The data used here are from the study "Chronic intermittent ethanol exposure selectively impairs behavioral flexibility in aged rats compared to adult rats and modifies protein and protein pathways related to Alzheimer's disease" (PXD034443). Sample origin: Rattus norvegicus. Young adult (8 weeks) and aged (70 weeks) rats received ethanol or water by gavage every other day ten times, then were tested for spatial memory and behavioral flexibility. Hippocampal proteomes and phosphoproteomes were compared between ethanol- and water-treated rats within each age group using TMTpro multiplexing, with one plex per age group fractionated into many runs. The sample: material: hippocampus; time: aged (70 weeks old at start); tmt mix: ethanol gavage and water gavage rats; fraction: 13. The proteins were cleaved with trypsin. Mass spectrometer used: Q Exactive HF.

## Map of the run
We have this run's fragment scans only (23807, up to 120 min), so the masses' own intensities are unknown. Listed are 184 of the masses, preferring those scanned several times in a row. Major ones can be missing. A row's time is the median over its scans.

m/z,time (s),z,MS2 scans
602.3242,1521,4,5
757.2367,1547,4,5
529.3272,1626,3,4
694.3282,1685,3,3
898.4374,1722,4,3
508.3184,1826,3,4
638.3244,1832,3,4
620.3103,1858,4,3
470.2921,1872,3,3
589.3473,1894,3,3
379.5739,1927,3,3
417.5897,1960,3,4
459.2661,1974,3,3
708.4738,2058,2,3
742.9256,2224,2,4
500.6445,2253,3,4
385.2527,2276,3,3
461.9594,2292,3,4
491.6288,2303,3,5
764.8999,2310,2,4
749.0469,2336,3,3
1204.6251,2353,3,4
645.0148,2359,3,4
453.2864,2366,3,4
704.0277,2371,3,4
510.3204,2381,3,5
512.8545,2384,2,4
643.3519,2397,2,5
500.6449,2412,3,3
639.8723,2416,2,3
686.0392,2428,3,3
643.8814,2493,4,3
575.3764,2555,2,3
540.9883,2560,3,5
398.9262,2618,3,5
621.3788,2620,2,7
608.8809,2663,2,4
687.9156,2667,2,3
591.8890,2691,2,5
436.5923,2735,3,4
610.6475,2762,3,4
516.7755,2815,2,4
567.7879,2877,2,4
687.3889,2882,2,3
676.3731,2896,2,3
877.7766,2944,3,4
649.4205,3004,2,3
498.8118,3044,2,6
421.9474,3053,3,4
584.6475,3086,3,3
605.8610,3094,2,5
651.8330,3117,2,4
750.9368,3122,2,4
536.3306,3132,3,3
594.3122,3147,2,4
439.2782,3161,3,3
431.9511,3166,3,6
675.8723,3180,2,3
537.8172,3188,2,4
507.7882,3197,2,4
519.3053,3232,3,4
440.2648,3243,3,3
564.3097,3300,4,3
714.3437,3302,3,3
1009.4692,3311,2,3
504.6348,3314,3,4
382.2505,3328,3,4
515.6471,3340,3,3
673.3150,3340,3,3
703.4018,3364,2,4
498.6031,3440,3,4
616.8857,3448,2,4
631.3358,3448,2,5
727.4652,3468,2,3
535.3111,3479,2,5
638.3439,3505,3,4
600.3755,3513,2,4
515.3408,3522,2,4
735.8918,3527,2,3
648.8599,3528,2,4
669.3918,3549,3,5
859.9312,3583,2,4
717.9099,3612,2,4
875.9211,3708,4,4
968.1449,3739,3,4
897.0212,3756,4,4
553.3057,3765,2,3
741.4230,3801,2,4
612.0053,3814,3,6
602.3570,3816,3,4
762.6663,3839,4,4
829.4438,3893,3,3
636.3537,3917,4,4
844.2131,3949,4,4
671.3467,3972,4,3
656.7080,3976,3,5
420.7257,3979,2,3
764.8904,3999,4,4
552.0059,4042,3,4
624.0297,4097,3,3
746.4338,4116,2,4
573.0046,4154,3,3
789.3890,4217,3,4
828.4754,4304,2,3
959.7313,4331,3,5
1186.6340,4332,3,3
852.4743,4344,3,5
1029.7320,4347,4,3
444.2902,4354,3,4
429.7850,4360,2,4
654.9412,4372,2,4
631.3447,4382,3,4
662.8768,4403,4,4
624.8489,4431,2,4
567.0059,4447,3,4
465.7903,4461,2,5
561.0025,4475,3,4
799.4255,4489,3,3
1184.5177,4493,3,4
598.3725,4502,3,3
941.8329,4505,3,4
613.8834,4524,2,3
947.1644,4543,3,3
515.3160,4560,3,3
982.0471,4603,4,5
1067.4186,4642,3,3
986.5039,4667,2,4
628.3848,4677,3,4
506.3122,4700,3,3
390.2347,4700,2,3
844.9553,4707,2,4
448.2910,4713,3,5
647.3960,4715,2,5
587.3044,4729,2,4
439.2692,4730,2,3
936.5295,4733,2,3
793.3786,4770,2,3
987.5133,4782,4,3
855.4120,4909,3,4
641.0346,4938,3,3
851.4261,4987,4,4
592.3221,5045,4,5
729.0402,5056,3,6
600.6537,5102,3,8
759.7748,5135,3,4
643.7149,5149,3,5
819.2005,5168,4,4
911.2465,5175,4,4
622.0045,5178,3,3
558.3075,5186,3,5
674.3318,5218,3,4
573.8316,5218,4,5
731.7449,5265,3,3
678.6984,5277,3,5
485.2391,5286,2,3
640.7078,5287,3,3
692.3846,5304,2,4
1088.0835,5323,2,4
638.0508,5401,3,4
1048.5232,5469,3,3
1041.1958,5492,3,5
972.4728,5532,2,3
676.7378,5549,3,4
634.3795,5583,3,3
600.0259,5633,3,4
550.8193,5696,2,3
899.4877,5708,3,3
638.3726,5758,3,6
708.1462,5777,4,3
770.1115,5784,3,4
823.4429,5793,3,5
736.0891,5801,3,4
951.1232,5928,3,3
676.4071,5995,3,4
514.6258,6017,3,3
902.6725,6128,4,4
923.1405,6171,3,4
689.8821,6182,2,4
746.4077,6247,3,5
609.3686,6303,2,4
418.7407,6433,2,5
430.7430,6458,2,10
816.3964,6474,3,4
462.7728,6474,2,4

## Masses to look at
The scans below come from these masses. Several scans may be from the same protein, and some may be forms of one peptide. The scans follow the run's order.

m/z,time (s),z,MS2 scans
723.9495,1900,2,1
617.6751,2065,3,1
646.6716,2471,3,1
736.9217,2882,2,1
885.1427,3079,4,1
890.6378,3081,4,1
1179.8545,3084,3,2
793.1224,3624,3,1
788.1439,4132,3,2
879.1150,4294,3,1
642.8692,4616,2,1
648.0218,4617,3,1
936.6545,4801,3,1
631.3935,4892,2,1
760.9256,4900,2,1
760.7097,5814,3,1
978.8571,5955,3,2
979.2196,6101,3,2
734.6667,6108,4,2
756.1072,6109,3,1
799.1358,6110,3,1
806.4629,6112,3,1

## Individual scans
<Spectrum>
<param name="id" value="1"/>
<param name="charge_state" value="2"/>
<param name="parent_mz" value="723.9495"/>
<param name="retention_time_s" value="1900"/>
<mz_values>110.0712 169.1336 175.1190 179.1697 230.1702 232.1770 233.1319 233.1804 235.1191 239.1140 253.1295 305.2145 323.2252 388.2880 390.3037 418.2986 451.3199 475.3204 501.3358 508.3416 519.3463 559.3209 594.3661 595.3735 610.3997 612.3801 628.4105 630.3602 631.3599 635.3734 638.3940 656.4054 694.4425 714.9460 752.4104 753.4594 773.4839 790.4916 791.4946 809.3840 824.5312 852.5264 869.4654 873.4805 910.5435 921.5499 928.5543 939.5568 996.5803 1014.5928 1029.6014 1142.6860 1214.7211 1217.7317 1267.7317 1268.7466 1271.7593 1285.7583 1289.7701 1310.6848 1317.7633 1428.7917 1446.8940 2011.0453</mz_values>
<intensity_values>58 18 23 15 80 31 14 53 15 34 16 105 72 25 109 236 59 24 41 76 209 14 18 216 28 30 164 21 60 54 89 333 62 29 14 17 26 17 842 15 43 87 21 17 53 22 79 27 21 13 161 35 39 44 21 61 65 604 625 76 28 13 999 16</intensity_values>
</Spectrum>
Proposed peptide: (+304.21)-ITHPVSGK(+304.21)
ID confidence: 0.99
From: ADP-ribose pyrophosphatase, mitochondrial (Nudt9, Q5XIG0)
Matched peaks: 1446.8940 precursor, 791.4946 y5, 656.4054 b3, 418.2986 b1, 595.3735 y3, 519.3463 b2, 628.4105 a3, 1029.6014 y7, 390.3037 a1, 305.2145 intact tag, 638.3940 b3-H2O, 852.5264 b5, 928.5543 y6, 508.3416 y2, 694.4425 y4, 451.3199 y1, 110.0712 imm(H), 910.5435 y6-H2O, 824.5312 a5, 501.3358 b2-H2O, 239.1140 int(TH), 714.9460 precursor-H2O²⁺, 939.5568 b6, 773.4839 y5-H2O, 921.5499 b6-H2O, 996.5803 b7, 753.4594 b4, 235.1191 int(HP)

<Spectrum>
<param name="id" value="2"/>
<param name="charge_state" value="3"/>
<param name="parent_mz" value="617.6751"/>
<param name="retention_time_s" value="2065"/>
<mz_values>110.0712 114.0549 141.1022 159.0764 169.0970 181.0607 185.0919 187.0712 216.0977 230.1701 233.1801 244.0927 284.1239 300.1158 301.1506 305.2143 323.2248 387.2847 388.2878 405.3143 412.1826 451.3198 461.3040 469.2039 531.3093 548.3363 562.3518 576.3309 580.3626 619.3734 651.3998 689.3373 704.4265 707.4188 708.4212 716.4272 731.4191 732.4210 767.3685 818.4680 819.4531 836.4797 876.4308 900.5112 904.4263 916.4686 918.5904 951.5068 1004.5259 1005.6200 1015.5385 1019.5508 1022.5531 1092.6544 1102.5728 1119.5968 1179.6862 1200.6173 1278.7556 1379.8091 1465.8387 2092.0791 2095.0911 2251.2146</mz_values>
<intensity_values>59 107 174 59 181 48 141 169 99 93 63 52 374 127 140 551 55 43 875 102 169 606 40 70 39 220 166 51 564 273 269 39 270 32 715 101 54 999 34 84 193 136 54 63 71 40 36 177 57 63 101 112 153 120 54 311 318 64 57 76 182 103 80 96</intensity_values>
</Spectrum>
Proposed peptide: (+42.01)-AADK(+304.21)PADQGAEK(+304.21)
ID confidence: 0.99
From: CCR4-NOT transcription complex subunit 10 (Cnot10, Q5XIA4)
Matched peaks: 732.4210 b4, 708.4212 y4, 451.3198 y1, 580.3626 y2, 305.2143 intact tag, 284.1239 int(PAD), 1119.5968 y8, 619.3734 int(ADK(+304.21)), 704.4265 a4, 651.3998 y3, 548.3363 int(DK(+304.21)), 819.4531 y5-NH3, 169.0970 int(PA), 951.5068 y6, 141.1022 int(PA-CO), 412.1826 int(PADQ), 187.0712 int(AD), 562.3518 y2-H2O, 1022.5531 y7, 185.0919 b2, 836.4797 y5, 300.1158 b3, 114.0549 b1, 1015.5385 b7, 716.4272 int(ADK(+304.21)P), 216.0977 int(DQ-CO), 818.4680 y5-H2O, 469.2039 int(PADQG), 1200.6173 b9, 900.5112 b6, 159.0764 int(AD-CO), 1004.5259 y7-H2O, 1102.5728 y8-NH3, 244.0927 int(DQ)

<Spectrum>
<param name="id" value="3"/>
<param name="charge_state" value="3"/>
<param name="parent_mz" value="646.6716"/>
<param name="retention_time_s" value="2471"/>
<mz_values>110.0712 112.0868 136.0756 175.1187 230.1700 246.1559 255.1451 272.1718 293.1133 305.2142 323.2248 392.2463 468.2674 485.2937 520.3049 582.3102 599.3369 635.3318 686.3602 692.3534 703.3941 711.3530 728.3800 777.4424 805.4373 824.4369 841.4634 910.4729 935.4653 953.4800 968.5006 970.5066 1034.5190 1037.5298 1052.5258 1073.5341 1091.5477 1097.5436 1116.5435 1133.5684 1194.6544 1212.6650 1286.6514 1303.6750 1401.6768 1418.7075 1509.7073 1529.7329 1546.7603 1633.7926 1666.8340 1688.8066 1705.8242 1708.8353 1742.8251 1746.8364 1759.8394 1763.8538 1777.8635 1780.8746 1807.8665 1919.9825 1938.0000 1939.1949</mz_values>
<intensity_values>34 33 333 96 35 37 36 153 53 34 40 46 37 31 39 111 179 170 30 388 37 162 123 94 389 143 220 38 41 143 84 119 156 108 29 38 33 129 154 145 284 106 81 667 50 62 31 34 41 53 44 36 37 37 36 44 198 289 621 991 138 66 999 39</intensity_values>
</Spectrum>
Proposed peptide: (+304.21)-SQN(+0.98)GLYEIENGRPR
ID confidence: 0.99
From: ADP-ribose pyrophosphatase, mitochondrial (Nudt9, Q5XIG0)
Matched peaks: 1938.0000 precursor, 1303.6750 y11, 805.4373 b5, 692.3534 b4, 136.0756 imm(Y), 841.4634 y7, 599.3369 y5, 635.3318 b3, 711.3530 y6-NH3, 1116.5435 y9-NH3, 272.1718 y2, 1133.5684 y9, 953.4800 y8-NH3, 824.4369 y7-NH3, 1097.5436 b7, 728.3800 y6, 970.5066 y8, 582.3102 y5-NH3, 175.1187 y1, 777.4424 a5, 968.5006 b6, 1286.6514 y11-NH3, 1418.7075 y12, 293.1133 int(YE), 1401.6768 y12-NH3, 392.2463 b1, 1666.8340 b12, 1546.7603 y13, 520.3049 b2, 468.2674 y4-NH3, 255.1451 y2-NH3, 1529.7329 y13-NH3, 305.2142 intact tag, 112.0868 imm(R-NH3), 485.2937 y4

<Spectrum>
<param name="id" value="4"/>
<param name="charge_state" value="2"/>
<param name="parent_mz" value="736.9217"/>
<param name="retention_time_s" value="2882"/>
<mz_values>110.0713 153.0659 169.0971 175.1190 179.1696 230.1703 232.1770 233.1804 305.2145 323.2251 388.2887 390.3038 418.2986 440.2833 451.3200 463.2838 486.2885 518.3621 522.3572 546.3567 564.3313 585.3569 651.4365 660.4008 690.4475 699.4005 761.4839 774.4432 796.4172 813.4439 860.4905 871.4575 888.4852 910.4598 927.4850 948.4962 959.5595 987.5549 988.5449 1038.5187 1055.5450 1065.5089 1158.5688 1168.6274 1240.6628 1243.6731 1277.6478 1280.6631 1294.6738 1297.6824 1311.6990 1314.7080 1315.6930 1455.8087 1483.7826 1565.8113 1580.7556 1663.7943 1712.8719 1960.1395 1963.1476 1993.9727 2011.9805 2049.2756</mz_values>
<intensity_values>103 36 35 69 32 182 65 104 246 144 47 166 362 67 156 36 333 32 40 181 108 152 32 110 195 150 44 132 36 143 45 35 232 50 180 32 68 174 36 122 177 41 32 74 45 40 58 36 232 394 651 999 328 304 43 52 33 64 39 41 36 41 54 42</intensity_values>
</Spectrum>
Proposed peptide: (+304.21)-LQNM(+15.99)SQK(+304.21)
ID confidence: 0.55
From: Peptidoglycan recognition protein 2 (Pglyrp2, M0R485), if the peptide is right
Matched peaks: 418.2986 b1, 305.2145 intact tag, 546.3567 b2, 927.4850 y5, 1055.5450 y6, 390.3038 a1, 451.3200 y1, 813.4439 y4, 1038.5187 y6-NH3, 660.4008 b3, 910.4598 y5-NH3, 796.4172 y4-NH3, 518.3621 a2

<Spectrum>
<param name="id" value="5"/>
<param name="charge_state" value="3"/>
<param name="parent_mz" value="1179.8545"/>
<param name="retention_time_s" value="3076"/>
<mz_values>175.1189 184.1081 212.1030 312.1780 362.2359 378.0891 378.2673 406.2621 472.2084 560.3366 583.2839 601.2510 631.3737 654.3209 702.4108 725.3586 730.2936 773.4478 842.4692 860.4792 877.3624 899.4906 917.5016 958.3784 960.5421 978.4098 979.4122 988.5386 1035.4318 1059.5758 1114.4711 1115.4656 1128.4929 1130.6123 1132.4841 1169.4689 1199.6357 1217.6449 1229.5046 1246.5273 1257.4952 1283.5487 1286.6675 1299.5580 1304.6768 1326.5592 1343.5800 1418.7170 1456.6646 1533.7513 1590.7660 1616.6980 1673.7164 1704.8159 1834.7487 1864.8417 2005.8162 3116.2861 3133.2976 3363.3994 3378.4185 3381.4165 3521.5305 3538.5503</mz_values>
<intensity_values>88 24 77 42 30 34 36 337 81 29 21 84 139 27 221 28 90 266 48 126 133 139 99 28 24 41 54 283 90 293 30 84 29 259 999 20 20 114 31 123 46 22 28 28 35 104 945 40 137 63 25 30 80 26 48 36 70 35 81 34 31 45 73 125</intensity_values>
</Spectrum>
Proposed peptide: (+304.21)-TPGAAASGAAASSNDGNC(+57.02)GC(+57.02)LPNPGTFEEC(+57.02)HR
ID confidence: 0.99
From: Mitochondrial import receptor subunit TOM40 homolog (Tomm40, Q75Q40)
Matched peaks: 1132.4841 y9, 1343.5800 y11, 406.2621 b1, 1059.5758 b10, 988.5386 b9, 773.4478 b6, 1130.6123 b11, 702.4108 b5, 899.4906 b8-H2O, 631.3737 b4, 1456.6646 y12, 877.3624 y6, 860.4792 b7, 1246.5273 y10, 1217.6449 b12, 1326.5592 y11-NH3, 917.5016 b8, 730.2936 y5, 1035.4318 y8, 175.1189 y1, 1115.4656 y9-NH3, 601.2510 y4, 472.2084 y3, 1673.7164 y14, 212.1030 int(PN), 1533.7513 b15, 842.4692 b7-H2O, 312.1780 y2, 978.4098 y7, 1418.7170 b14, 378.2673 a1, 1864.8417 b18, 1304.6768 b13, 378.0891 int(C(+57.02)GC(+57.02)), 1229.5046 y10-NH3, 1114.4711 y9-H2O, 1616.6980 y13, 560.3366 b3, 1286.6675 b13-H2O, 1704.8159 b17, 1590.7660 b16, 184.1081 int(PN-CO), 960.5421 a9, 1199.6357 b12-H2O

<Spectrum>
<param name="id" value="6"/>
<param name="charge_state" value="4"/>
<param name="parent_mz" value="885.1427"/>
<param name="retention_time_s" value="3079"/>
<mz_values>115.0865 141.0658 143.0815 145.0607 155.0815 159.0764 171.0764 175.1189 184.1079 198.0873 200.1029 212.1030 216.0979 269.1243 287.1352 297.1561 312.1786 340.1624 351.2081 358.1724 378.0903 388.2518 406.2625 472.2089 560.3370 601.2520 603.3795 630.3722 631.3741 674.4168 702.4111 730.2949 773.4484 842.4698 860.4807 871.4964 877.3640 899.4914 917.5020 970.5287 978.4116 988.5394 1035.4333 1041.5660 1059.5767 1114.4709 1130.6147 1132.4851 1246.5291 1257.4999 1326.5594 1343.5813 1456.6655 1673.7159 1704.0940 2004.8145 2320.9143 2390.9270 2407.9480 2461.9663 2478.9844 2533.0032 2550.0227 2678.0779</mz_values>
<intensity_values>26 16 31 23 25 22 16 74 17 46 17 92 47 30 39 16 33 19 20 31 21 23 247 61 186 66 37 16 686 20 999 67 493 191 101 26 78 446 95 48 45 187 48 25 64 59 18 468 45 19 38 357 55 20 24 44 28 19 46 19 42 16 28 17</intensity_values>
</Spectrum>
The same neutral mass as scan 5, at another charge and at about the same time. The peaks in common include scan 5's y6, y7, y8, y9, y10, y11, y12 and y14.
Proposed peptide: (+304.21)-TPGAAASGAAASSNDGNC(+57.02)GC(+57.02)LPNPGTFEEC(+57.02)HR
ID confidence: 0.99
From: Mitochondrial import receptor subunit TOM40 homolog (Tomm40, Q75Q40)
Matched peaks: 702.4111 b5, 631.3741 b4, 773.4484 b6, 1132.4851 y9, 899.4914 b8-H2O, 1343.5813 y11, 406.2625 b1, 842.4698 b7-H2O, 988.5394 b9, 560.3370 b3, 860.4807 b7, 917.5020 b8, 212.1030 int(PN), 877.3640 y6, 175.1189 y1, 730.2949 y5, 601.2520 y4, 1059.5767 b10, 472.2089 y3, 1114.4709 y9-H2O, 1456.6655 y12, 970.5287 b9-H2O, 1035.4333 y8, 216.0979 int(ASG), 2407.9480 y21, 198.0873 int(ASG-H2O), 978.4116 y7, 1246.5291 y10, 2004.8145 y17, 2478.9844 y22, 287.1352 int(AASG), 1326.5594 y11-NH3, 603.3795 a4, 312.1786 y2, 143.0815 int(AA), 269.1243 int(NPG), 2320.9143 y20, 2550.0227 y23, 115.0865 int(AA-CO), 1041.5660 b10-H2O, 155.0815 int(PG), 145.0607 int(SG), 159.0764 int(AS), 378.0903 int(C(+57.02)GC(+57.02)), 674.4168 a5, 1673.7159 y14, 2390.9270 y21-NH3, 2461.9663 y22-NH3, 1130.6147 b11, 184.1079 int(PN-CO), 200.1029 int(GAA), 2678.0779 y25, 297.1561 int(PGAA), 2533.0032 y23-NH3, 141.0658 int(AS-H2O)

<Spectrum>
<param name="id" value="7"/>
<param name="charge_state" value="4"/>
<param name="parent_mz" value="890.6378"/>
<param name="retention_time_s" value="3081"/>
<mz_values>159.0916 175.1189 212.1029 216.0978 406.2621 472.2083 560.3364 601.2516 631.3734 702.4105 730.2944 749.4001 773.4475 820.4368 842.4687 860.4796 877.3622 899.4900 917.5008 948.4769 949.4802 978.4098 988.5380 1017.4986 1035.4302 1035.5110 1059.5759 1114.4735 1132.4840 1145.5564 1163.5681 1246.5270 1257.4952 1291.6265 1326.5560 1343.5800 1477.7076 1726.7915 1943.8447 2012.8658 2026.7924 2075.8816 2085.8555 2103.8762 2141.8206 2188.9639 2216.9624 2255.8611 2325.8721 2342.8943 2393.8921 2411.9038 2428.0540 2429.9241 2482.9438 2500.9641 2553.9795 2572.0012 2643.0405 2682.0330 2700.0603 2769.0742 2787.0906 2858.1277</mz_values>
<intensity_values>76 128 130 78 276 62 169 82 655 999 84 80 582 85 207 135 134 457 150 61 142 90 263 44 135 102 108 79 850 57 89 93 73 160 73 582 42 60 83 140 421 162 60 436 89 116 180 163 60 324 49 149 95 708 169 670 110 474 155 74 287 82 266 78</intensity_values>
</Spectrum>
Compared with scan 6, the neutral mass is about 21.98 Da heavier. Recurring here: that scan's y4, y5, y6, y7, y8, y9, y10 and y11. Shifted by that mass: that scan's y20 to 2342.8943, y21 to 2429.9241, y22 to 2500.9641, y23 to 2572.0012, y25 to 2700.0603.
Proposed peptide: (+304.21)-TPGAAASGAAASSNDGNC(+57.02)GC(+57.02)LPNPGTFEEC(+57.02)HR and a sodium ion in place of a proton (+21.982 Da), position not fixed by the fragments
ID confidence: 0.90
From: Mitochondrial import receptor subunit TOM40 homolog (Tomm40, Q75Q40)
Matched peaks: 702.4105 b5, 1132.4840 y9, 2429.9241 y21, 2500.9641 y22, 631.3734 b4, 773.4475 b6, 1343.5800 y11, 2572.0012 y23, 899.4900 b8-H2O, 2103.8762 b20, 2342.8943 y20, 2700.0603 y25, 406.2621 b1, 2787.0906 y26, 988.5380 b9, 842.4687 b7-H2O, 2216.9624 b21, 2482.9438 y22-H2O, 560.3364 b3, 2255.8611 y19, 2075.8816 a20, 2643.0405 y24, 917.5008 b8, 2411.9038 y21-H2O, 860.4796 b7, 1035.4302 y8, 877.3622 y6, 212.1029 int(PN), 175.1189 y1, 2188.9639 a21, 2553.9795 y23-H2O, 1059.5759 b10, 2428.0540 b23, 1246.5270 y10, 978.4098 y7, 2141.8206 y18, 730.2944 y5, 1943.8447 b19, 2769.0742 y26-H2O, 601.2516 y4, 1114.4735 y9-H2O, 2858.1277 y27, 216.0978 int(ASG), 2682.0330 y25-H2O, 1326.5560 y11-NH3, 472.2083 y3, 2325.8721 y20-NH3, 1726.7915 b17, 2085.8555 b20-H2O

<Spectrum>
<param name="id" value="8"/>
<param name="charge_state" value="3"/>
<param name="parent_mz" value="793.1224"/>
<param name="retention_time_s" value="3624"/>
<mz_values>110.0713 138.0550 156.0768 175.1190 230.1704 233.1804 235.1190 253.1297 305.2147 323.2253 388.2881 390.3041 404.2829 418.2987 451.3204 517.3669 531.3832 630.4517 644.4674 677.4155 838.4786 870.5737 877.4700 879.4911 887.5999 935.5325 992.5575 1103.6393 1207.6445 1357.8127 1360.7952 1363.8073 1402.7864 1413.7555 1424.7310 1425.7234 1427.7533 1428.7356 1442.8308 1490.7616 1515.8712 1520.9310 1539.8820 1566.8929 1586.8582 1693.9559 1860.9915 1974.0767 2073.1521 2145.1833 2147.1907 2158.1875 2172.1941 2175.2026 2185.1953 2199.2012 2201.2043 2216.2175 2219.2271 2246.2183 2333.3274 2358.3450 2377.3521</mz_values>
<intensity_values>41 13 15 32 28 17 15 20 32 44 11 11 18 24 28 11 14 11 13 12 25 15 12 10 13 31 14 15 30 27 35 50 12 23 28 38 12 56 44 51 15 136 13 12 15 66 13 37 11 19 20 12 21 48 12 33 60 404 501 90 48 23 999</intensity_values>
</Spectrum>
Proposed peptide: (+304.21)-VLLTRPGEGGTGPPGPPLTTR
ID confidence: 0.90
From: protein-tyrosine-phosphatase (Ptprt, A0ABK0M3K7)
Matched peaks: 2377.3521 precursor, 1693.9559 b15, 1490.7616 y16, 1442.8308 b12, 1974.0767 y20, 175.1190 y1, 305.2147 intact tag, 935.5325 y9, 1207.6445 y13, 838.4786 y8, 404.2829 b1, 870.5737 b5-NH3, 992.5575 y10, 1539.8820 b13, 887.5999 b5, 1860.9915 y19, 630.4517 b3, 517.3669 b2

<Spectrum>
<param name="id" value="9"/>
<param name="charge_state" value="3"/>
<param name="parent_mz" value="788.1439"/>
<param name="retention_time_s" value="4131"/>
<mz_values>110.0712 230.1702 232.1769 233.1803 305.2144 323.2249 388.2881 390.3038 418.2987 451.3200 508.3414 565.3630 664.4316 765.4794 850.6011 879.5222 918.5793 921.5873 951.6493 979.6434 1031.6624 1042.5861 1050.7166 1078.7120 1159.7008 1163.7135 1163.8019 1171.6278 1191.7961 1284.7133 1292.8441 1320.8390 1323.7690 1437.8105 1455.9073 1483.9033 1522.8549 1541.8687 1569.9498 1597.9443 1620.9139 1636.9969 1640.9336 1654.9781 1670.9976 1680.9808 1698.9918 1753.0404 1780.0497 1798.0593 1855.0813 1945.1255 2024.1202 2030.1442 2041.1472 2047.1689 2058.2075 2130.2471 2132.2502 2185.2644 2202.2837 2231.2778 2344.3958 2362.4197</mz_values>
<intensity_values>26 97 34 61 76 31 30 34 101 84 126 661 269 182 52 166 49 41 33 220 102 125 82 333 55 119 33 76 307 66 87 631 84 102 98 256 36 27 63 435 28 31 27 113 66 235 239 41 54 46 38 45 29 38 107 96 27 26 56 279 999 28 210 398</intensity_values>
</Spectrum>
Proposed peptide: (+304.21)-IK(+304.21)EVLEYNTVGGK(+304.21)
ID confidence: 0.99
From: Farnesyl pyrophosphate synthase (Fdps, P05369)
Matched peaks: 565.3630 y3, 1320.8390 b6, 1597.9443 b8, 2362.4197 precursor, 1078.7120 b4, 1191.7961 b5, 664.4316 y4, 1483.9033 b7, 1698.9918 b9, 1680.9808 b9-H2O, 979.6434 b3, 765.4794 y5, 879.5222 y6, 508.3414 y2, 1042.5861 y7, 418.2987 b1, 1455.9073 a7, 1292.8441 a6, 451.3200 y1, 1050.7166 a4, 305.2144 intact tag, 1171.6278 y8, 1284.7133 y9, 1670.9976 a9, 1569.9498 a8, 1780.0497 b10-H2O, 850.6011 b2, 1798.0593 b10, 1945.1255 y12, 1855.0813 b11, 390.3038 a1, 951.6493 a3, 1163.8019 a5

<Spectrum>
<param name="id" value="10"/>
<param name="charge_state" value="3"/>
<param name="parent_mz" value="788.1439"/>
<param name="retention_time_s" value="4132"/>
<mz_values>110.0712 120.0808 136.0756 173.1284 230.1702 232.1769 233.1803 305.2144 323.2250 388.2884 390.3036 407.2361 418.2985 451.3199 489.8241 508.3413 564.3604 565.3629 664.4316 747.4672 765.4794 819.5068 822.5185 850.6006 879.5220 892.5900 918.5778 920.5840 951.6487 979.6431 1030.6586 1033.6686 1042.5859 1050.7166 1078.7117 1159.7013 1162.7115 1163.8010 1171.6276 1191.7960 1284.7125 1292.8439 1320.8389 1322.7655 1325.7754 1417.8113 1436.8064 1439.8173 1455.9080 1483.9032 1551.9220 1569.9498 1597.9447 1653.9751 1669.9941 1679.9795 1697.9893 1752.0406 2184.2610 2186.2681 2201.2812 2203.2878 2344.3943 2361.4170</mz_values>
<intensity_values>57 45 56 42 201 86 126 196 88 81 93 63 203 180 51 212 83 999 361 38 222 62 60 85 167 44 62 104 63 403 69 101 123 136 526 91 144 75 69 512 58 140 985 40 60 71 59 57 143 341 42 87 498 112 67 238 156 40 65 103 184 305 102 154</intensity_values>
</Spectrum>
The same precursor as scan 9 and at about the same time. Recurring here: scan 9's y2, y3, y4, y5, y6, y7, y8 and y9.
Proposed peptide: (+304.21)-IK(+304.21)EVLEYNTVGGK(+304.21)
ID confidence: 0.99
From: Farnesyl pyrophosphate synthase (Fdps, P05369)
Matched peaks: 565.3629 y3, 1320.8389 b6, 1078.7117 b4, 1191.7960 b5, 1597.9447 b8, 979.6431 b3, 664.4316 y4, 1483.9032 b7, 765.4794 y5, 508.3413 y2, 418.2985 b1, 305.2144 intact tag, 451.3199 y1, 879.5220 y6, 1455.9080 a7, 1292.8439 a6, 1050.7166 a4, 1042.5859 y7, 390.3036 a1, 1569.9498 a8, 850.6006 b2, 1163.8010 a5, 1171.6276 y8, 951.6487 a3, 1284.7125 y9, 136.0756 imm(Y), 747.4672 y5-H2O

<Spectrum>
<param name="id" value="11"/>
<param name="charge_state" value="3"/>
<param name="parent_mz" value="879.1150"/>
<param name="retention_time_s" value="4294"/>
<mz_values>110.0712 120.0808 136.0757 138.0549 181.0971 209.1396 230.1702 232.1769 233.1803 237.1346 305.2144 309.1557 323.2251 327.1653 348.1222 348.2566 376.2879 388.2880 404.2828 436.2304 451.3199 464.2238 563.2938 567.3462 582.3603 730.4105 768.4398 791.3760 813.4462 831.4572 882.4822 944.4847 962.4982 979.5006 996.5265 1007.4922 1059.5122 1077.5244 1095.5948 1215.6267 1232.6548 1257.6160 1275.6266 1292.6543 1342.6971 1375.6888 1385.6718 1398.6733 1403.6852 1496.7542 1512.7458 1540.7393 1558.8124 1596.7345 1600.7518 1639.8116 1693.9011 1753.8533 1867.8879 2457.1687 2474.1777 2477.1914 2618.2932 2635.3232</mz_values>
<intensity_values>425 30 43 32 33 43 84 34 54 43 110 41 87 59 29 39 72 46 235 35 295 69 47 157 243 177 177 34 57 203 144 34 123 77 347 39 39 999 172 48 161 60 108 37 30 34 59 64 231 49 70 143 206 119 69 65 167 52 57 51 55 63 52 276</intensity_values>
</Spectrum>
Proposed peptide: (+304.21)-VYYTMDPTQHVNNWMK(+304.21)
ID confidence: 0.99
From: protein-tyrosine-phosphatase (Ptprd, A0ABK0LD14)
Matched peaks: 1077.5244 b6, 110.0712 imm(H), 996.5265 y5, 451.3199 y1, 2635.3232 precursor, 582.3603 y2, 404.2828 b1, 1403.6852 b9, 1558.8124 y10, 831.4572 b4, 730.4105 b3, 768.4398 y3, 1095.5948 y6, 1232.6548 y7, 567.3462 b2, 882.4822 y4, 1540.7393 b10, 962.4982 b5, 305.2144 intact tag, 1275.6266 b8, 979.5006 y5-NH3, 376.2879 a1, 1512.7458 a10, 464.2238 int(PTQH), 1639.8116 b11, 1257.6160 b8-H2O, 1385.6718 b9-H2O, 327.1653 int(PTQ), 813.4462 b4-H2O, 1867.8879 b13, 1753.8533 b12, 1215.6267 y7-NH3, 563.2938 int(PTQHV), 136.0757 imm(Y), 209.1396 int(HV-CO), 237.1346 int(HV), 309.1557 int(PTQ-H2O), 1059.5122 b6-H2O, 944.4847 b5-H2O, 1375.6888 a9, 348.1222 int(TMD)

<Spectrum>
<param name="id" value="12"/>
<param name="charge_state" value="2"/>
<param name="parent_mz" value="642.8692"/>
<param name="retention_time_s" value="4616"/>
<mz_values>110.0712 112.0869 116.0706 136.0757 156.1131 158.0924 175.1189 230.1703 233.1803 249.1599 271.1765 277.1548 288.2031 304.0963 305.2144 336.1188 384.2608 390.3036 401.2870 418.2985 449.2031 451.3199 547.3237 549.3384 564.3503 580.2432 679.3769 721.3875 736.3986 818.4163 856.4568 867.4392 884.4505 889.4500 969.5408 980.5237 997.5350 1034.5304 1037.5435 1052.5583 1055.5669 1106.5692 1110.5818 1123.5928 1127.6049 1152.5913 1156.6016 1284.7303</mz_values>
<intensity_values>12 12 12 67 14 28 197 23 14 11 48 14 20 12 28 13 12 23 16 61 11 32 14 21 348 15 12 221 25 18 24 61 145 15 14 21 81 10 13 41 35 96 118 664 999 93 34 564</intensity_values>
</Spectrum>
Proposed peptide: (+304.21)-LMGDYLLR
ID confidence: 0.99
From: Mammary tumor virus receptor 2, isoform CRA_a (Znrd2, A6HZ96)
Matched peaks: 1284.7303 precursor, 564.3503 y4, 721.3875 b4, 175.1189 y1, 884.4505 b5, 997.5350 b6, 136.0757 imm(Y), 867.4392 y7, 418.2985 b1, 271.1765 y2-NH3, 158.0924 y1-NH3, 305.2144 intact tag, 736.3986 y6, 856.4568 a5, 390.3036 a1, 549.3384 b2, 288.2031 y2, 401.2870 y3, 547.3237 y4-NH3, 969.5408 a6, 336.1188 int(GDY), 679.3769 y5, 304.0963 int(MGD), 112.0869 imm(R-NH3), 384.2608 y3-NH3, 449.2031 int(GDYL)

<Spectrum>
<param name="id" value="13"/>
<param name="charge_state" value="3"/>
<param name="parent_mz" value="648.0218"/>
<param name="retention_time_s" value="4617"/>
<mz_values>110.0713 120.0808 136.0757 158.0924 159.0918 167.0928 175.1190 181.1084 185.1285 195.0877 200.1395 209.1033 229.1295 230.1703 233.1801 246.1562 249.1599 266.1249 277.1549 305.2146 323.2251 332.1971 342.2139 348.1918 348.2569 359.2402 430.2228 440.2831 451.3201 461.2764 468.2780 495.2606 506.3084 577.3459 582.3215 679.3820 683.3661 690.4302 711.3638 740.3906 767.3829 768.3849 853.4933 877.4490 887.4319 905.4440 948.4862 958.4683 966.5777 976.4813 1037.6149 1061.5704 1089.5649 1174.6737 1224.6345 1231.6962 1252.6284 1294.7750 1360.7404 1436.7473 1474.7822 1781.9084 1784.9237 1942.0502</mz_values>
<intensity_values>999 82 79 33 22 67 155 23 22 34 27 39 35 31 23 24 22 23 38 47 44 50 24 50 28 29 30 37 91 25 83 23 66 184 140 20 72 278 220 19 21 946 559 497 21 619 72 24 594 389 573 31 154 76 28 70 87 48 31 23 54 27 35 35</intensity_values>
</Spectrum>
Proposed peptide: (+304.21)-YNEGHALYLAFLAR
ID confidence: 0.99
From: Ras-specific guanine nucleotide-releasing factor 2 (Rasgrf2, Q99JE4)
Matched peaks: 110.0713 imm(H), 768.3849 b4, 905.4440 b5, 966.5777 y8, 1037.6149 y9, 853.4933 y7, 877.4490 a5, 976.4813 b6, 690.4302 y6, 711.3638 b3, 577.3459 y5, 175.1190 y1, 1089.5649 b7, 582.3215 b2, 1252.6284 b8, 468.2780 b1, 120.0808 imm(F), 136.0757 imm(Y), 1174.6737 y10, 683.3661 b9²⁺, 948.4862 a6, 1231.6962 y11, 167.0928 int(GH-CO), 506.3084 y4, 1474.7822 y13, 332.1971 int(LAF), 348.1918 int(ALY), 305.2146 intact tag, 209.1033 int(HA), 277.1549 int(LY), 440.2831 a1, 229.1295 y2-NH3, 1942.0502 precursor, 195.0877 int(GH), 158.0924 y1-NH3, 1360.7404 y12, 1061.5704 a7, 359.2402 y3, 1224.6345 a8, 461.2764 int(ALYL), 342.2139 y3-NH3, 246.1562 y2, 958.4683 b6-H2O, 266.1249 int(GHA), 1436.7473 b10, 181.1084 int(HA-CO), 495.2606 int(YLAF), 185.1285 int(AL), 249.1599 int(LY-CO), 887.4319 b5-H2O, 740.3906 a4

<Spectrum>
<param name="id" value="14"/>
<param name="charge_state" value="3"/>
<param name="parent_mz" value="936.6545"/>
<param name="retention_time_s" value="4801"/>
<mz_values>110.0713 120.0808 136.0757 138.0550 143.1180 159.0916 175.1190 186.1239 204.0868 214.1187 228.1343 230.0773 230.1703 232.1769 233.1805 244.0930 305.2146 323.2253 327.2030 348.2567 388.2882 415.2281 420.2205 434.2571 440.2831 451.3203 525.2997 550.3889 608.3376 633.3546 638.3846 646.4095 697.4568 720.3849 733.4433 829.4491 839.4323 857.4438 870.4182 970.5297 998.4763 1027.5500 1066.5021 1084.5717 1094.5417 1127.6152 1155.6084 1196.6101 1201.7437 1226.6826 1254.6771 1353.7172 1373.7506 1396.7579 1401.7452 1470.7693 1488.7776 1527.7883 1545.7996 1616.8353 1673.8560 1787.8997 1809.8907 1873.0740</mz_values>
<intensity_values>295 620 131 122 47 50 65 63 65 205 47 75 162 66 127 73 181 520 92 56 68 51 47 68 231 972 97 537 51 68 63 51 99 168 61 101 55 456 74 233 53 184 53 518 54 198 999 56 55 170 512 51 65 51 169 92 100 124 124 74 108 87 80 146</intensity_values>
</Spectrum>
Proposed peptide: unassigned

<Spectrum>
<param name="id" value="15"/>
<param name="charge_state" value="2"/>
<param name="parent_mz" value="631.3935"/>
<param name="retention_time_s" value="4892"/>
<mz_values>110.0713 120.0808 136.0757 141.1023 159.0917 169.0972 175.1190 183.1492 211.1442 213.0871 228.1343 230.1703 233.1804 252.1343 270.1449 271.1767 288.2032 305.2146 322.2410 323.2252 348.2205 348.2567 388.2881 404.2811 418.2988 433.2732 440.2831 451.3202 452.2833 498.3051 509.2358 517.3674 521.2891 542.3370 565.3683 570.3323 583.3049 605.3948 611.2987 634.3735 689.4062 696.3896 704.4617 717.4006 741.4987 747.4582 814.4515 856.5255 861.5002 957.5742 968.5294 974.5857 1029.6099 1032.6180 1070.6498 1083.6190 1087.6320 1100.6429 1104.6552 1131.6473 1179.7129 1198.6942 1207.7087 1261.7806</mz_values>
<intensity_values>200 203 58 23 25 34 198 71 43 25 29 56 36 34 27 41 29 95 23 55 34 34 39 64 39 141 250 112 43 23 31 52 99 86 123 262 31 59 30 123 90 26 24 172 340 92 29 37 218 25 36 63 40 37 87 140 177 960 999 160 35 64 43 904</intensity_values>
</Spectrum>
Proposed peptide: (+304.21)-TDLLNIIR
ID confidence: 0.99
From: Telomeric repeat-binding factor (Terf2, D3ZJF7)
Matched peaks: 1261.7806 precursor, 741.4987 y6, 861.5002 b5, 175.1190 y1, 634.3735 b3, 521.2891 b2, 305.2146 intact tag, 747.4582 b4, 1070.6498 b7-NH3, 974.5857 b6, 271.1767 y2-NH3, 856.5255 y7, 288.2032 y2, 498.3051 y4-NH3

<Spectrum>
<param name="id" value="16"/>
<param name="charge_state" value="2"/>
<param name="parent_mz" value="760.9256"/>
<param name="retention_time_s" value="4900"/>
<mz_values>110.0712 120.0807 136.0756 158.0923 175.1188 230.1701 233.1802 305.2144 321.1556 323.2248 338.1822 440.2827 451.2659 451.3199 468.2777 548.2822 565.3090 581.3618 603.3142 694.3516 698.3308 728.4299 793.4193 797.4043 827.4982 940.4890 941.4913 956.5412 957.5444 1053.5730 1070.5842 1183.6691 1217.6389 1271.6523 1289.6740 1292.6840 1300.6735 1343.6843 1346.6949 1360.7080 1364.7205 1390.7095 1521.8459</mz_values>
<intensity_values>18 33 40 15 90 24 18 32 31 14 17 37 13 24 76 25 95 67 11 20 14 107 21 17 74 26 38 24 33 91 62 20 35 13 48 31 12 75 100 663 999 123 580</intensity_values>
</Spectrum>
Proposed peptide: (+304.21)-YIFVENLYR
ID confidence: 0.99
From: Thymidine kinase 2, mitochondrial (Tk2, A6JXX0)
Matched peaks: 728.4299 b3, 565.3090 y4, 1053.5730 y8, 175.1188 y1, 468.2777 b1, 827.4982 b4, 581.3618 b2, 1070.5842 b6, 136.0756 imm(Y), 440.2827 a1, 120.0807 imm(F), 305.2144 intact tag, 321.1556 y2-NH3, 940.4890 y7, 548.2822 y4-NH3, 956.5412 b5, 793.4193 y6, 1183.6691 b7, 694.3516 y5, 338.1822 y2, 158.0923 y1-NH3, 451.2659 y3

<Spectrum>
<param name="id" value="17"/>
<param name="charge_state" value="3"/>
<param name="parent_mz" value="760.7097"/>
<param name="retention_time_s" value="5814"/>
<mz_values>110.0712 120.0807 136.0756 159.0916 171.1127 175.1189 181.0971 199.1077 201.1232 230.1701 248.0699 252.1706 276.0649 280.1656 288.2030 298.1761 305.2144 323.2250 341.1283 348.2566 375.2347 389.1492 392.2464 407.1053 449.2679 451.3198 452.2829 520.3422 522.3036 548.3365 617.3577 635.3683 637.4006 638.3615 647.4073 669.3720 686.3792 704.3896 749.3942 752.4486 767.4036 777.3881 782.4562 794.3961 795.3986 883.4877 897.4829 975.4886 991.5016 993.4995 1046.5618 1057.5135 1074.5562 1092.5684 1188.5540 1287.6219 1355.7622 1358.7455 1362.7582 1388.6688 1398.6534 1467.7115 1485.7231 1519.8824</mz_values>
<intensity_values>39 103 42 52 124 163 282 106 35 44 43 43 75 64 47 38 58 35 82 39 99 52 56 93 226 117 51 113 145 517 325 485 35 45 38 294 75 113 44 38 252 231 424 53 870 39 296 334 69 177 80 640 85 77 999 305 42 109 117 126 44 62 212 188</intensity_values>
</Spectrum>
Proposed peptide: (+304.21)-SGVSC(+57.02)PTVMC(+57.02)DIFFSLR
ID confidence: 0.99
From: RAS p21 protein activator 3 (Rasa3, A0ABK0LSE9)
Matched peaks: 1188.5540 y9, 795.3986 b5, 1057.5135 y8, 548.3365 b3, 635.3683 b4, 782.4562 y6, 975.4886 b7-H2O, 617.3577 b4-H2O, 1287.6219 y10, 897.4829 y7, 669.3720 y5, 181.0971 int(PT-H2O), 767.4036 a5, 777.3881 b5-H2O, 449.2679 b2, 1485.7231 y12, 993.4995 b7, 175.1189 y1, 522.3036 y4, 1388.6688 y11, 171.1127 int(PT-CO), 520.3422 a3, 199.1077 int(PT), 120.0807 imm(F), 375.2347 y3, 407.1053 int(MC(+57.02)D), 1074.5562 b8-H2O, 1092.5684 b8, 276.0649 int(C(+57.02)D), 280.1656 int(PTV-H2O), 1467.7115 y12-H2O, 305.2144 intact tag, 392.2464 b1, 389.1492 int(C(+57.02)DI), 288.2030 y2, 248.0699 int(SC(+57.02)), 298.1761 int(PTV), 201.1232 int(TV)

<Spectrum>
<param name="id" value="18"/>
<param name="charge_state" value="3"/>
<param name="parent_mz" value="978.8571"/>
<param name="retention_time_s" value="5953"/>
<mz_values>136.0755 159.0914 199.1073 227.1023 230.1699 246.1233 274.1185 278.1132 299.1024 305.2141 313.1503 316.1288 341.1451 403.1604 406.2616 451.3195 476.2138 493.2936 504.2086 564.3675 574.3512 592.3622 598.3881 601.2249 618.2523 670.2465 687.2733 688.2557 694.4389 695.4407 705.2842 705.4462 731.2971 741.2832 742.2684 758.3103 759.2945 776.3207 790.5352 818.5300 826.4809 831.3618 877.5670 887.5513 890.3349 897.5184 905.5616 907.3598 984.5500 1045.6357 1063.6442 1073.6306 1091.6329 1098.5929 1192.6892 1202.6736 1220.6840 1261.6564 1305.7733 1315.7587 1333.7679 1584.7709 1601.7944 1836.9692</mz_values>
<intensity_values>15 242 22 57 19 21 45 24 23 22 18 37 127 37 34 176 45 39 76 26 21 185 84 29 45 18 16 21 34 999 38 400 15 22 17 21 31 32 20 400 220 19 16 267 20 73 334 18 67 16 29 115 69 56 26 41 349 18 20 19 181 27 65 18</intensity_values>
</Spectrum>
Proposed peptide: (+304.21)-TSVLLSWEIPENYNSAMPFK(+304.21)
ID confidence: 0.99
From: protein-tyrosine-phosphatase (Ptprd, A0ABK0LD14)
Matched peaks: 695.4407 y3, 705.4462 b4, 818.5300 b5, 1220.6840 b8, 905.5616 b6, 887.5513 b6-H2O, 159.0914 imm(W), 826.4809 y4, 592.3622 b3, 1333.7679 b9, 451.3195 y1, 341.1451 int(PEN), 1073.6306 b7-H2O, 598.3881 y2, 504.2086 int(PENY), 897.5184 y5, 1091.6329 b7, 984.5500 y6, 1601.7944 y11, 227.1023 int(PE), 1098.5929 y7, 274.1185 int(SW), 618.2523 int(PENYN), 1202.6736 b8-H2O, 493.2936 b2, 705.2842 int(PENYNS), 316.1288 int(WE), 403.1604 int(SWE), 406.2616 b1, 1063.6442 a7, 1584.7709 y11-NH3, 564.3675 a3, 1192.6892 a8, 278.1132 int(NY), 199.1073 int(PE-CO), 305.2141 intact tag, 574.3512 b3-H2O, 246.1233 int(SW-CO), 1305.7733 a9, 790.5352 a5, 1315.7587 b9-H2O, 1261.6564 y8, 1836.9692 b13, 877.5670 a6, 136.0755 imm(Y)

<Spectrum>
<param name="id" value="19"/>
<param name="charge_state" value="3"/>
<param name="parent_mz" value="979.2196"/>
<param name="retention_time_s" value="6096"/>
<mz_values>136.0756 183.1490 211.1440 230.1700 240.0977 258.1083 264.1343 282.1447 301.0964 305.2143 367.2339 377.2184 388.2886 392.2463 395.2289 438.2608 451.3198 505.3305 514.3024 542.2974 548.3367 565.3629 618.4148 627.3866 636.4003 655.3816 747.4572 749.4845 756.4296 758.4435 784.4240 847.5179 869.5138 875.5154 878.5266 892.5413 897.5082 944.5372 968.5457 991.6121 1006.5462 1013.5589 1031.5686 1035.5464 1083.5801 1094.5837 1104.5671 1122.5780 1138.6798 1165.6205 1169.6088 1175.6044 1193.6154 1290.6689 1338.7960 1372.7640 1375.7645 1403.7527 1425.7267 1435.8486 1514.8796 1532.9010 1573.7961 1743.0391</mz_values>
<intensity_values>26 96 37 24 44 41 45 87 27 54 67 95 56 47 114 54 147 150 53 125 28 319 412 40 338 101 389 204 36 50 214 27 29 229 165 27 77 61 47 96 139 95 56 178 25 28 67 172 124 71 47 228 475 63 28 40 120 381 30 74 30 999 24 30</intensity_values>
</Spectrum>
Proposed peptide: (+304.21)-SLIEQC(+57.02)SAPLPPSIFLELANK(+304.21)
ID confidence: 0.99
From: Farnesyl pyrophosphate synthase (Fdps, P05369)
Matched peaks: 1532.9010 y11, 1193.6154 b8, 618.4148 b3, 747.4572 b4, 1403.7527 b10, 636.4003 y3, 565.3629 y2, 875.5154 b5, 1175.6044 b8-H2O, 749.4845 y4, 1035.5464 b6, 1122.5780 b7, 878.5266 y5, 505.3305 b2, 451.3198 y1, 542.2974 int(PPSIF), 1138.6798 y7, 1375.7645 a10, 395.2289 int(LPPS), 655.3816 int(PPSIFL), 183.1490 int(PL-CO), 991.6121 y6, 282.1447 int(PPS), 1435.8486 y10, 1165.6205 a8, 1104.5671 b7-H2O, 1290.6689 b9, 305.2143 intact tag, 758.4435 y11-NH3²⁺, 392.2463 b1, 264.1343 int(PPS-H2O), 240.0977 int(EQ-H2O), 258.1083 int(EQ), 211.1440 int(PL), 1514.8796 y11-H2O, 1743.0391 y13, 1094.5837 a7, 548.3367 y2-NH3, 1338.7960 y9, 847.5179 a5

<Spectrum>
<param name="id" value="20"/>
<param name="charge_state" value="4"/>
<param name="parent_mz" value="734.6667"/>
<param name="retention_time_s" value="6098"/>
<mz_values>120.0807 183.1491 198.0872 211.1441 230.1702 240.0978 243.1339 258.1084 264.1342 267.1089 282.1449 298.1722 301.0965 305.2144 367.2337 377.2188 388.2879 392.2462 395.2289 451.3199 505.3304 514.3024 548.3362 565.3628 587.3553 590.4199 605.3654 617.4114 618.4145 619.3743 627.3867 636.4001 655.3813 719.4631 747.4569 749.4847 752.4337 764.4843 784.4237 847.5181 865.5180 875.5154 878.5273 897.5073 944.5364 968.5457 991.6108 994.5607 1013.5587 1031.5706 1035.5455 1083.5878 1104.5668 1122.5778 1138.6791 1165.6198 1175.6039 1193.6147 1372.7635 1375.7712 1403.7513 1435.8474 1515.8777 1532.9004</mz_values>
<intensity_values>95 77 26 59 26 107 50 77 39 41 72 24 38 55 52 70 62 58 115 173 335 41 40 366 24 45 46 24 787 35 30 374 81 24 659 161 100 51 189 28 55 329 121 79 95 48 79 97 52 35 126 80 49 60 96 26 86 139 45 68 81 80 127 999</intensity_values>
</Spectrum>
Same neutral mass as scan 19, in a different charge state and at about the same time. Shared peaks include scan 19's y2, y3, y4, y5, y6, y7, y10 and y11.
Proposed peptide: (+304.21)-SLIEQC(+57.02)SAPLPPSIFLELANK(+304.21)
ID confidence: 0.99
From: Farnesyl pyrophosphate synthase (Fdps, P05369)
Matched peaks: 1532.9004 y11, 618.4145 b3, 747.4569 b4, 636.4001 y3, 565.3628 y2, 505.3304 b2, 875.5154 b5, 451.3199 y1, 749.4847 y4, 1193.6147 b8, 1515.8777 y11-NH3, 1035.5455 b6, 878.5273 y5, 395.2289 int(LPPS), 240.0978 int(EQ-H2O), 1138.6791 y7, 120.0807 imm(F), 1175.6039 b8-H2O, 655.3813 int(PPSIFL), 1403.7513 b10, 1435.8474 y10, 991.6108 y6, 258.1084 int(EQ), 183.1491 int(PL-CO), 282.1449 int(PPS), 1122.5778 b7, 211.1441 int(PL), 392.2462 b1, 305.2144 intact tag, 243.1339 int(IE), 1104.5668 b7-H2O, 605.3654 int(PLPPSI), 590.4199 a3, 548.3362 y2-NH3, 264.1342 int(PPS-H2O), 619.3743 y3-NH3, 847.5181 a5, 1165.6198 a8, 719.4631 a4

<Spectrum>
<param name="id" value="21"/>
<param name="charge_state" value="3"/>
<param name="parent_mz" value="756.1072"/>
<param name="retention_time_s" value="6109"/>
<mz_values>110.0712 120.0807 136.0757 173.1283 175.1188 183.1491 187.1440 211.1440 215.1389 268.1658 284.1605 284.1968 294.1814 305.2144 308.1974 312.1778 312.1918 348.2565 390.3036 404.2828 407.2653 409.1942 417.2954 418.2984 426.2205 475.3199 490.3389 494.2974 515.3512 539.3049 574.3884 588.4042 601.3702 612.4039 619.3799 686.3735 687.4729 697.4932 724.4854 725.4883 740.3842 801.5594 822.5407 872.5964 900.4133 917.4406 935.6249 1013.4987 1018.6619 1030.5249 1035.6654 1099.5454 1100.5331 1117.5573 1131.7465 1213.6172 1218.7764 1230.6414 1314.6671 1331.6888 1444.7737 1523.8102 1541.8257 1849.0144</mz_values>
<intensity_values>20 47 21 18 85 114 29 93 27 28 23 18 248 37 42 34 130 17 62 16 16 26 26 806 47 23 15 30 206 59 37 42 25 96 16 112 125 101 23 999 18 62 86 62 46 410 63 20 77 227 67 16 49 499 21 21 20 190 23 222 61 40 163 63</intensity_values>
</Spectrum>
Proposed peptide: (+304.21)-LPPLPLTLSLC(+57.02)AFLNHR
ID confidence: 0.99
From: Mitochondrial import receptor subunit TOM40 homolog (Tomm40, Q75Q40)
Matched peaks: 725.4883 b4, 418.2984 b1, 1117.5573 y9, 917.4406 y7, 294.1814 int(PLT-H2O), 1030.5249 y8, 1331.6888 y11, 515.3512 b2, 1230.6414 y10, 1541.8257 y13, 312.1918 int(PLT), 183.1491 int(PL-CO), 686.3735 y5, 697.4932 a4, 612.4039 b3, 211.1440 int(PL), 822.5407 b5, 175.1188 y1, 1018.6619 b7-H2O, 1849.0144 y16, 935.6249 b6, 390.3036 a1, 1444.7737 y12, 539.3049 y4, 1100.5331 y9-NH3, 120.0807 imm(F), 426.2205 y3, 900.4133 y7-NH3, 308.1974 int(PPL), 1523.8102 y13-H2O, 305.2144 intact tag, 312.1778 y2, 187.1440 int(LT-CO), 215.1389 int(LT), 409.1942 y3-NH3, 1314.6671 y11-NH3, 1131.7465 b8-H2O, 1213.6172 y10-NH3, 1013.4987 y8-NH3, 110.0712 imm(H), 1218.7764 b9-H2O, 740.3842 y6-NH3, 619.3799 int(PPLPLT), 1099.5454 y9-H2O

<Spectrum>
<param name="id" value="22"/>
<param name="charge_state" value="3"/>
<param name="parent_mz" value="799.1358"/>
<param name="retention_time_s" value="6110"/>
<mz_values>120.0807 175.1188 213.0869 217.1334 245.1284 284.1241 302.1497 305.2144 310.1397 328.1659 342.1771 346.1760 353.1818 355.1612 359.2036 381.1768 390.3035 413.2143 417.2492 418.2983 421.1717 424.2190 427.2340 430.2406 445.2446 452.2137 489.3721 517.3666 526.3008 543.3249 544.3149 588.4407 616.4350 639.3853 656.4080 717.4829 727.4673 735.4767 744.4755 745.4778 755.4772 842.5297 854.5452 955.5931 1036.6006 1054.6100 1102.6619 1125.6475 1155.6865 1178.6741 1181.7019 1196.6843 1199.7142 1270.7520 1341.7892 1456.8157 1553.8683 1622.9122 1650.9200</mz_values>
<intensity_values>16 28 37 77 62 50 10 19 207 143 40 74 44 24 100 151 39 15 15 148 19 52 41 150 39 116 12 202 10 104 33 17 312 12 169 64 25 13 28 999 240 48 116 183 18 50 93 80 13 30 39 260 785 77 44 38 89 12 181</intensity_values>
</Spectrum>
Proposed peptide: (+304.21)-IVVEPPDAAPFTVVLLAPSR
ID confidence: 0.99
From: Ras-specific guanine nucleotide-releasing factor 2 (Rasgrf2, Q99JE4)
Matched peaks: 745.4778 b4, 1199.7142 y11, 616.4350 b3, 1196.6843 b9, 755.4772 y7, 310.1397 int(PPD), 517.3666 b2, 955.5931 y9, 1650.9200 y16, 656.4080 y6, 381.1768 int(PPDA), 430.2406 y4, 418.2983 b1, 328.1659 int(PFT-H2O), 452.2137 int(PPDAA), 854.5452 y8, 543.3249 y5, 359.2036 y3, 1102.6619 y10, 1553.8683 y15, 1125.6475 b8, 217.1334 int(PF-CO), 1270.7520 y12, 346.1760 int(PFT), 717.4829 a4, 245.1284 int(PF), 284.1241 int(PDA), 1054.6100 b7, 842.5297 b5, 1341.7892 y13, 342.1771 y3-NH3, 1181.7019 y11-H2O, 445.2446 int(PFTV), 390.3035 a1, 1456.8157 y14, 213.0869 int(PD), 544.3149 int(PFTVV), 1178.6741 b9-H2O, 175.1188 y1, 727.4673 b4-H2O, 355.1612 int(PDAA), 305.2144 intact tag, 1036.6006 b7-H2O, 588.4407 a3, 120.0807 imm(F), 413.2143 y4-NH3, 639.3853 y6-NH3, 1622.9122 b13-H2O, 489.3721 a2, 526.3008 y5-NH3

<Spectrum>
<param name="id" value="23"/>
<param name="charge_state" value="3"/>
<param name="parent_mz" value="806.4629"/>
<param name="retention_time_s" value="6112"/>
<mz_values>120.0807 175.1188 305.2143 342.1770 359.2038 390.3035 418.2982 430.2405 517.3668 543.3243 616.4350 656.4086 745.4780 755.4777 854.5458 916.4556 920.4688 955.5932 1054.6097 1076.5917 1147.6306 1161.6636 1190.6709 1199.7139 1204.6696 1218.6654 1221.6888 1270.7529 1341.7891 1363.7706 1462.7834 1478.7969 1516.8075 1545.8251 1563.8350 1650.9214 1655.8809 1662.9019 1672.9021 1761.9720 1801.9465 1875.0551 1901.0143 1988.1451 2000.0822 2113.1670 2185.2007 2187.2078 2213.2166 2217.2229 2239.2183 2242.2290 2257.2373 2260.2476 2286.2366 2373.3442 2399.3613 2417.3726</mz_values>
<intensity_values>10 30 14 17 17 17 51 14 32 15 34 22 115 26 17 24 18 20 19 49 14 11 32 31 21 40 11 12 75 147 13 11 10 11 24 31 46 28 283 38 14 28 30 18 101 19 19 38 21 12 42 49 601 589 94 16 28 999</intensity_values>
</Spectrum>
Compared with scan 22, the neutral mass is about 21.98 Da heavier. Shared peaks include that scan's y5, y6, y7, y8, y9, y11, y12 and y13. Moved by the same mass: scan 22's b7 to 1076.5917, b8 to 1147.6306, b9 to 1218.6654, y14 to 1478.7969, y16 to 1672.9021.
Proposed peptide: (+304.21)-IVVEPPDAAPFTVVLLAPSR with a sodium ion in place of a proton (+21.982 Da); the site is not settled
ID confidence: 0.90
From: Ras-specific guanine nucleotide-releasing factor 2 (Rasgrf2, Q99JE4)
Matched peaks: 2417.3726 precursor, 1672.9021 y16, 745.4780 b4, 2000.0822 y19, 1341.7891 y13, 418.2982 b1, 1076.5917 b7, 1655.8809 y16-NH3, 1218.6654 b9, 1761.9720 b14, 616.4350 b3, 1190.6709 a9, 517.3668 b2, 1199.7139 y11, 175.1188 y1, 1901.0143 y18, 1875.0551 b15, 1662.9019 b13, 755.4777 y7, 1563.8350 b12, 656.4086 y6, 955.5932 y9, 1988.1451 b16, 359.2038 y3, 390.3035 a1, 342.1770 y3-NH3, 854.5458 y8, 543.3243 y5, 1801.9465 y17, 430.2405 y4, 305.2143 intact tag, 1147.6306 b8, 1462.7834 b11, 1270.7529 y12, 1478.7969 y14, 1545.8251 b12-H2O, 120.0807 imm(F)

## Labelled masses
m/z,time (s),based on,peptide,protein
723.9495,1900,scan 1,(+304.21)-ITHPVSGK(+304.21),Nudt9
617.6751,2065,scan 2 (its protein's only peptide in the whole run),(+42.01)-AADK(+304.21)PADQGAEK(+304.21),Cnot10 (rests on one peptide)
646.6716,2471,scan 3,(+304.21)-SQN(+0.98)GLYEIENGRPR,Nudt9
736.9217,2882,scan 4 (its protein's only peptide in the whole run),(+304.21)-LQNM(+15.99)SQK(+304.21) (uncertain),"Pglyrp2, if the peptide is right (rests on one peptide)"
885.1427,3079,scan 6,(+304.21)-TPGAAASGAAASSNDGNC(+57.02)GC(+57.02)LPNPGTFEEC(+57.02)HR,Tomm40
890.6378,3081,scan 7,(+304.21)-TPGAAASGAAASSNDGNC(+57.02)GC(+57.02)LPNPGTFEEC(+57.02)HR with a sodium ion in place of a proton (+21.982 Da); the site is not settled,Tomm40
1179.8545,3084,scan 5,(+304.21)-TPGAAASGAAASSNDGNC(+57.02)GC(+57.02)LPNPGTFEEC(+57.02)HR,Tomm40
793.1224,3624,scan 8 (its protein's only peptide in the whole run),(+304.21)-VLLTRPGEGGTGPPGPPLTTR,Ptprt (rests on one peptide)
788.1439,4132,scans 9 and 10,(+304.21)-IK(+304.21)EVLEYNTVGGK(+304.21),Fdps
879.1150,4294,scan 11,(+304.21)-VYYTMDPTQHVNNWMK(+304.21),Ptprd
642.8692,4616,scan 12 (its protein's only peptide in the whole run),(+304.21)-LMGDYLLR,Znrd2 (rests on one peptide)
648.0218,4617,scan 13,(+304.21)-YNEGHALYLAFLAR,Rasgrf2
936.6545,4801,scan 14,unlabelled,-
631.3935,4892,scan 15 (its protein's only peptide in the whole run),(+304.21)-TDLLNIIR,Terf2 (rests on one peptide)
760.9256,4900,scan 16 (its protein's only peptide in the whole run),(+304.21)-YIFVENLYR,Tk2 (rests on one peptide)
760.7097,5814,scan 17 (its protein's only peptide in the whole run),(+304.21)-SGVSC(+57.02)PTVMC(+57.02)DIFFSLR,Rasa3 (rests on one peptide)
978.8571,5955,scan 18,(+304.21)-TSVLLSWEIPENYNSAMPFK(+304.21),Ptprd
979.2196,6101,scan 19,(+304.21)-SLIEQC(+57.02)SAPLPPSIFLELANK(+304.21),Fdps
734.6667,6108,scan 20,(+304.21)-SLIEQC(+57.02)SAPLPPSIFLELANK(+304.21),Fdps
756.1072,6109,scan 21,(+304.21)-LPPLPLTLSLC(+57.02)AFLNHR,Tomm40
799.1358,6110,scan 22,(+304.21)-IVVEPPDAAPFTVVLLAPSR,Rasgrf2
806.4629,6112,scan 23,(+304.21)-IVVEPPDAAPFTVVLLAPSR with a sodium ion in place of a proton (+21.982 Da); the site is not settled,Rasgrf2

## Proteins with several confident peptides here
- Scans 1 and 3: 2 peptides of ADP-ribose pyrophosphatase, mitochondrial (Nudt9, Q5XIG0). These scans cover residues 135-148 and 187-194 of its 350 residues.
- Scans 5, 6, 7 and 21: 2 peptides of Mitochondrial import receptor subunit TOM40 homolog (Tomm40, Q75Q40). These scans cover residues 57-88 and 332-348 of its 361 residues.
- Scans 9, 10, 19 and 20: 2 peptides of Farnesyl pyrophosphate synthase (Fdps, P05369). These scans cover residues 45-57 and 327-347 of its 353 residues.
- Scans 11 and 18: 2 peptides of protein-tyrosine-phosphatase (Ptprd, A0ABK0LD14). These scans cover residues 456-471 and 1035-1054 of its 1929 residues.
- Scans 13, 22 and 23: 2 peptides of Ras-specific guanine nucleotide-releasing factor 2 (Rasgrf2, Q99JE4). These scans cover residues 7-20 and 554-573 of its 1190 residues.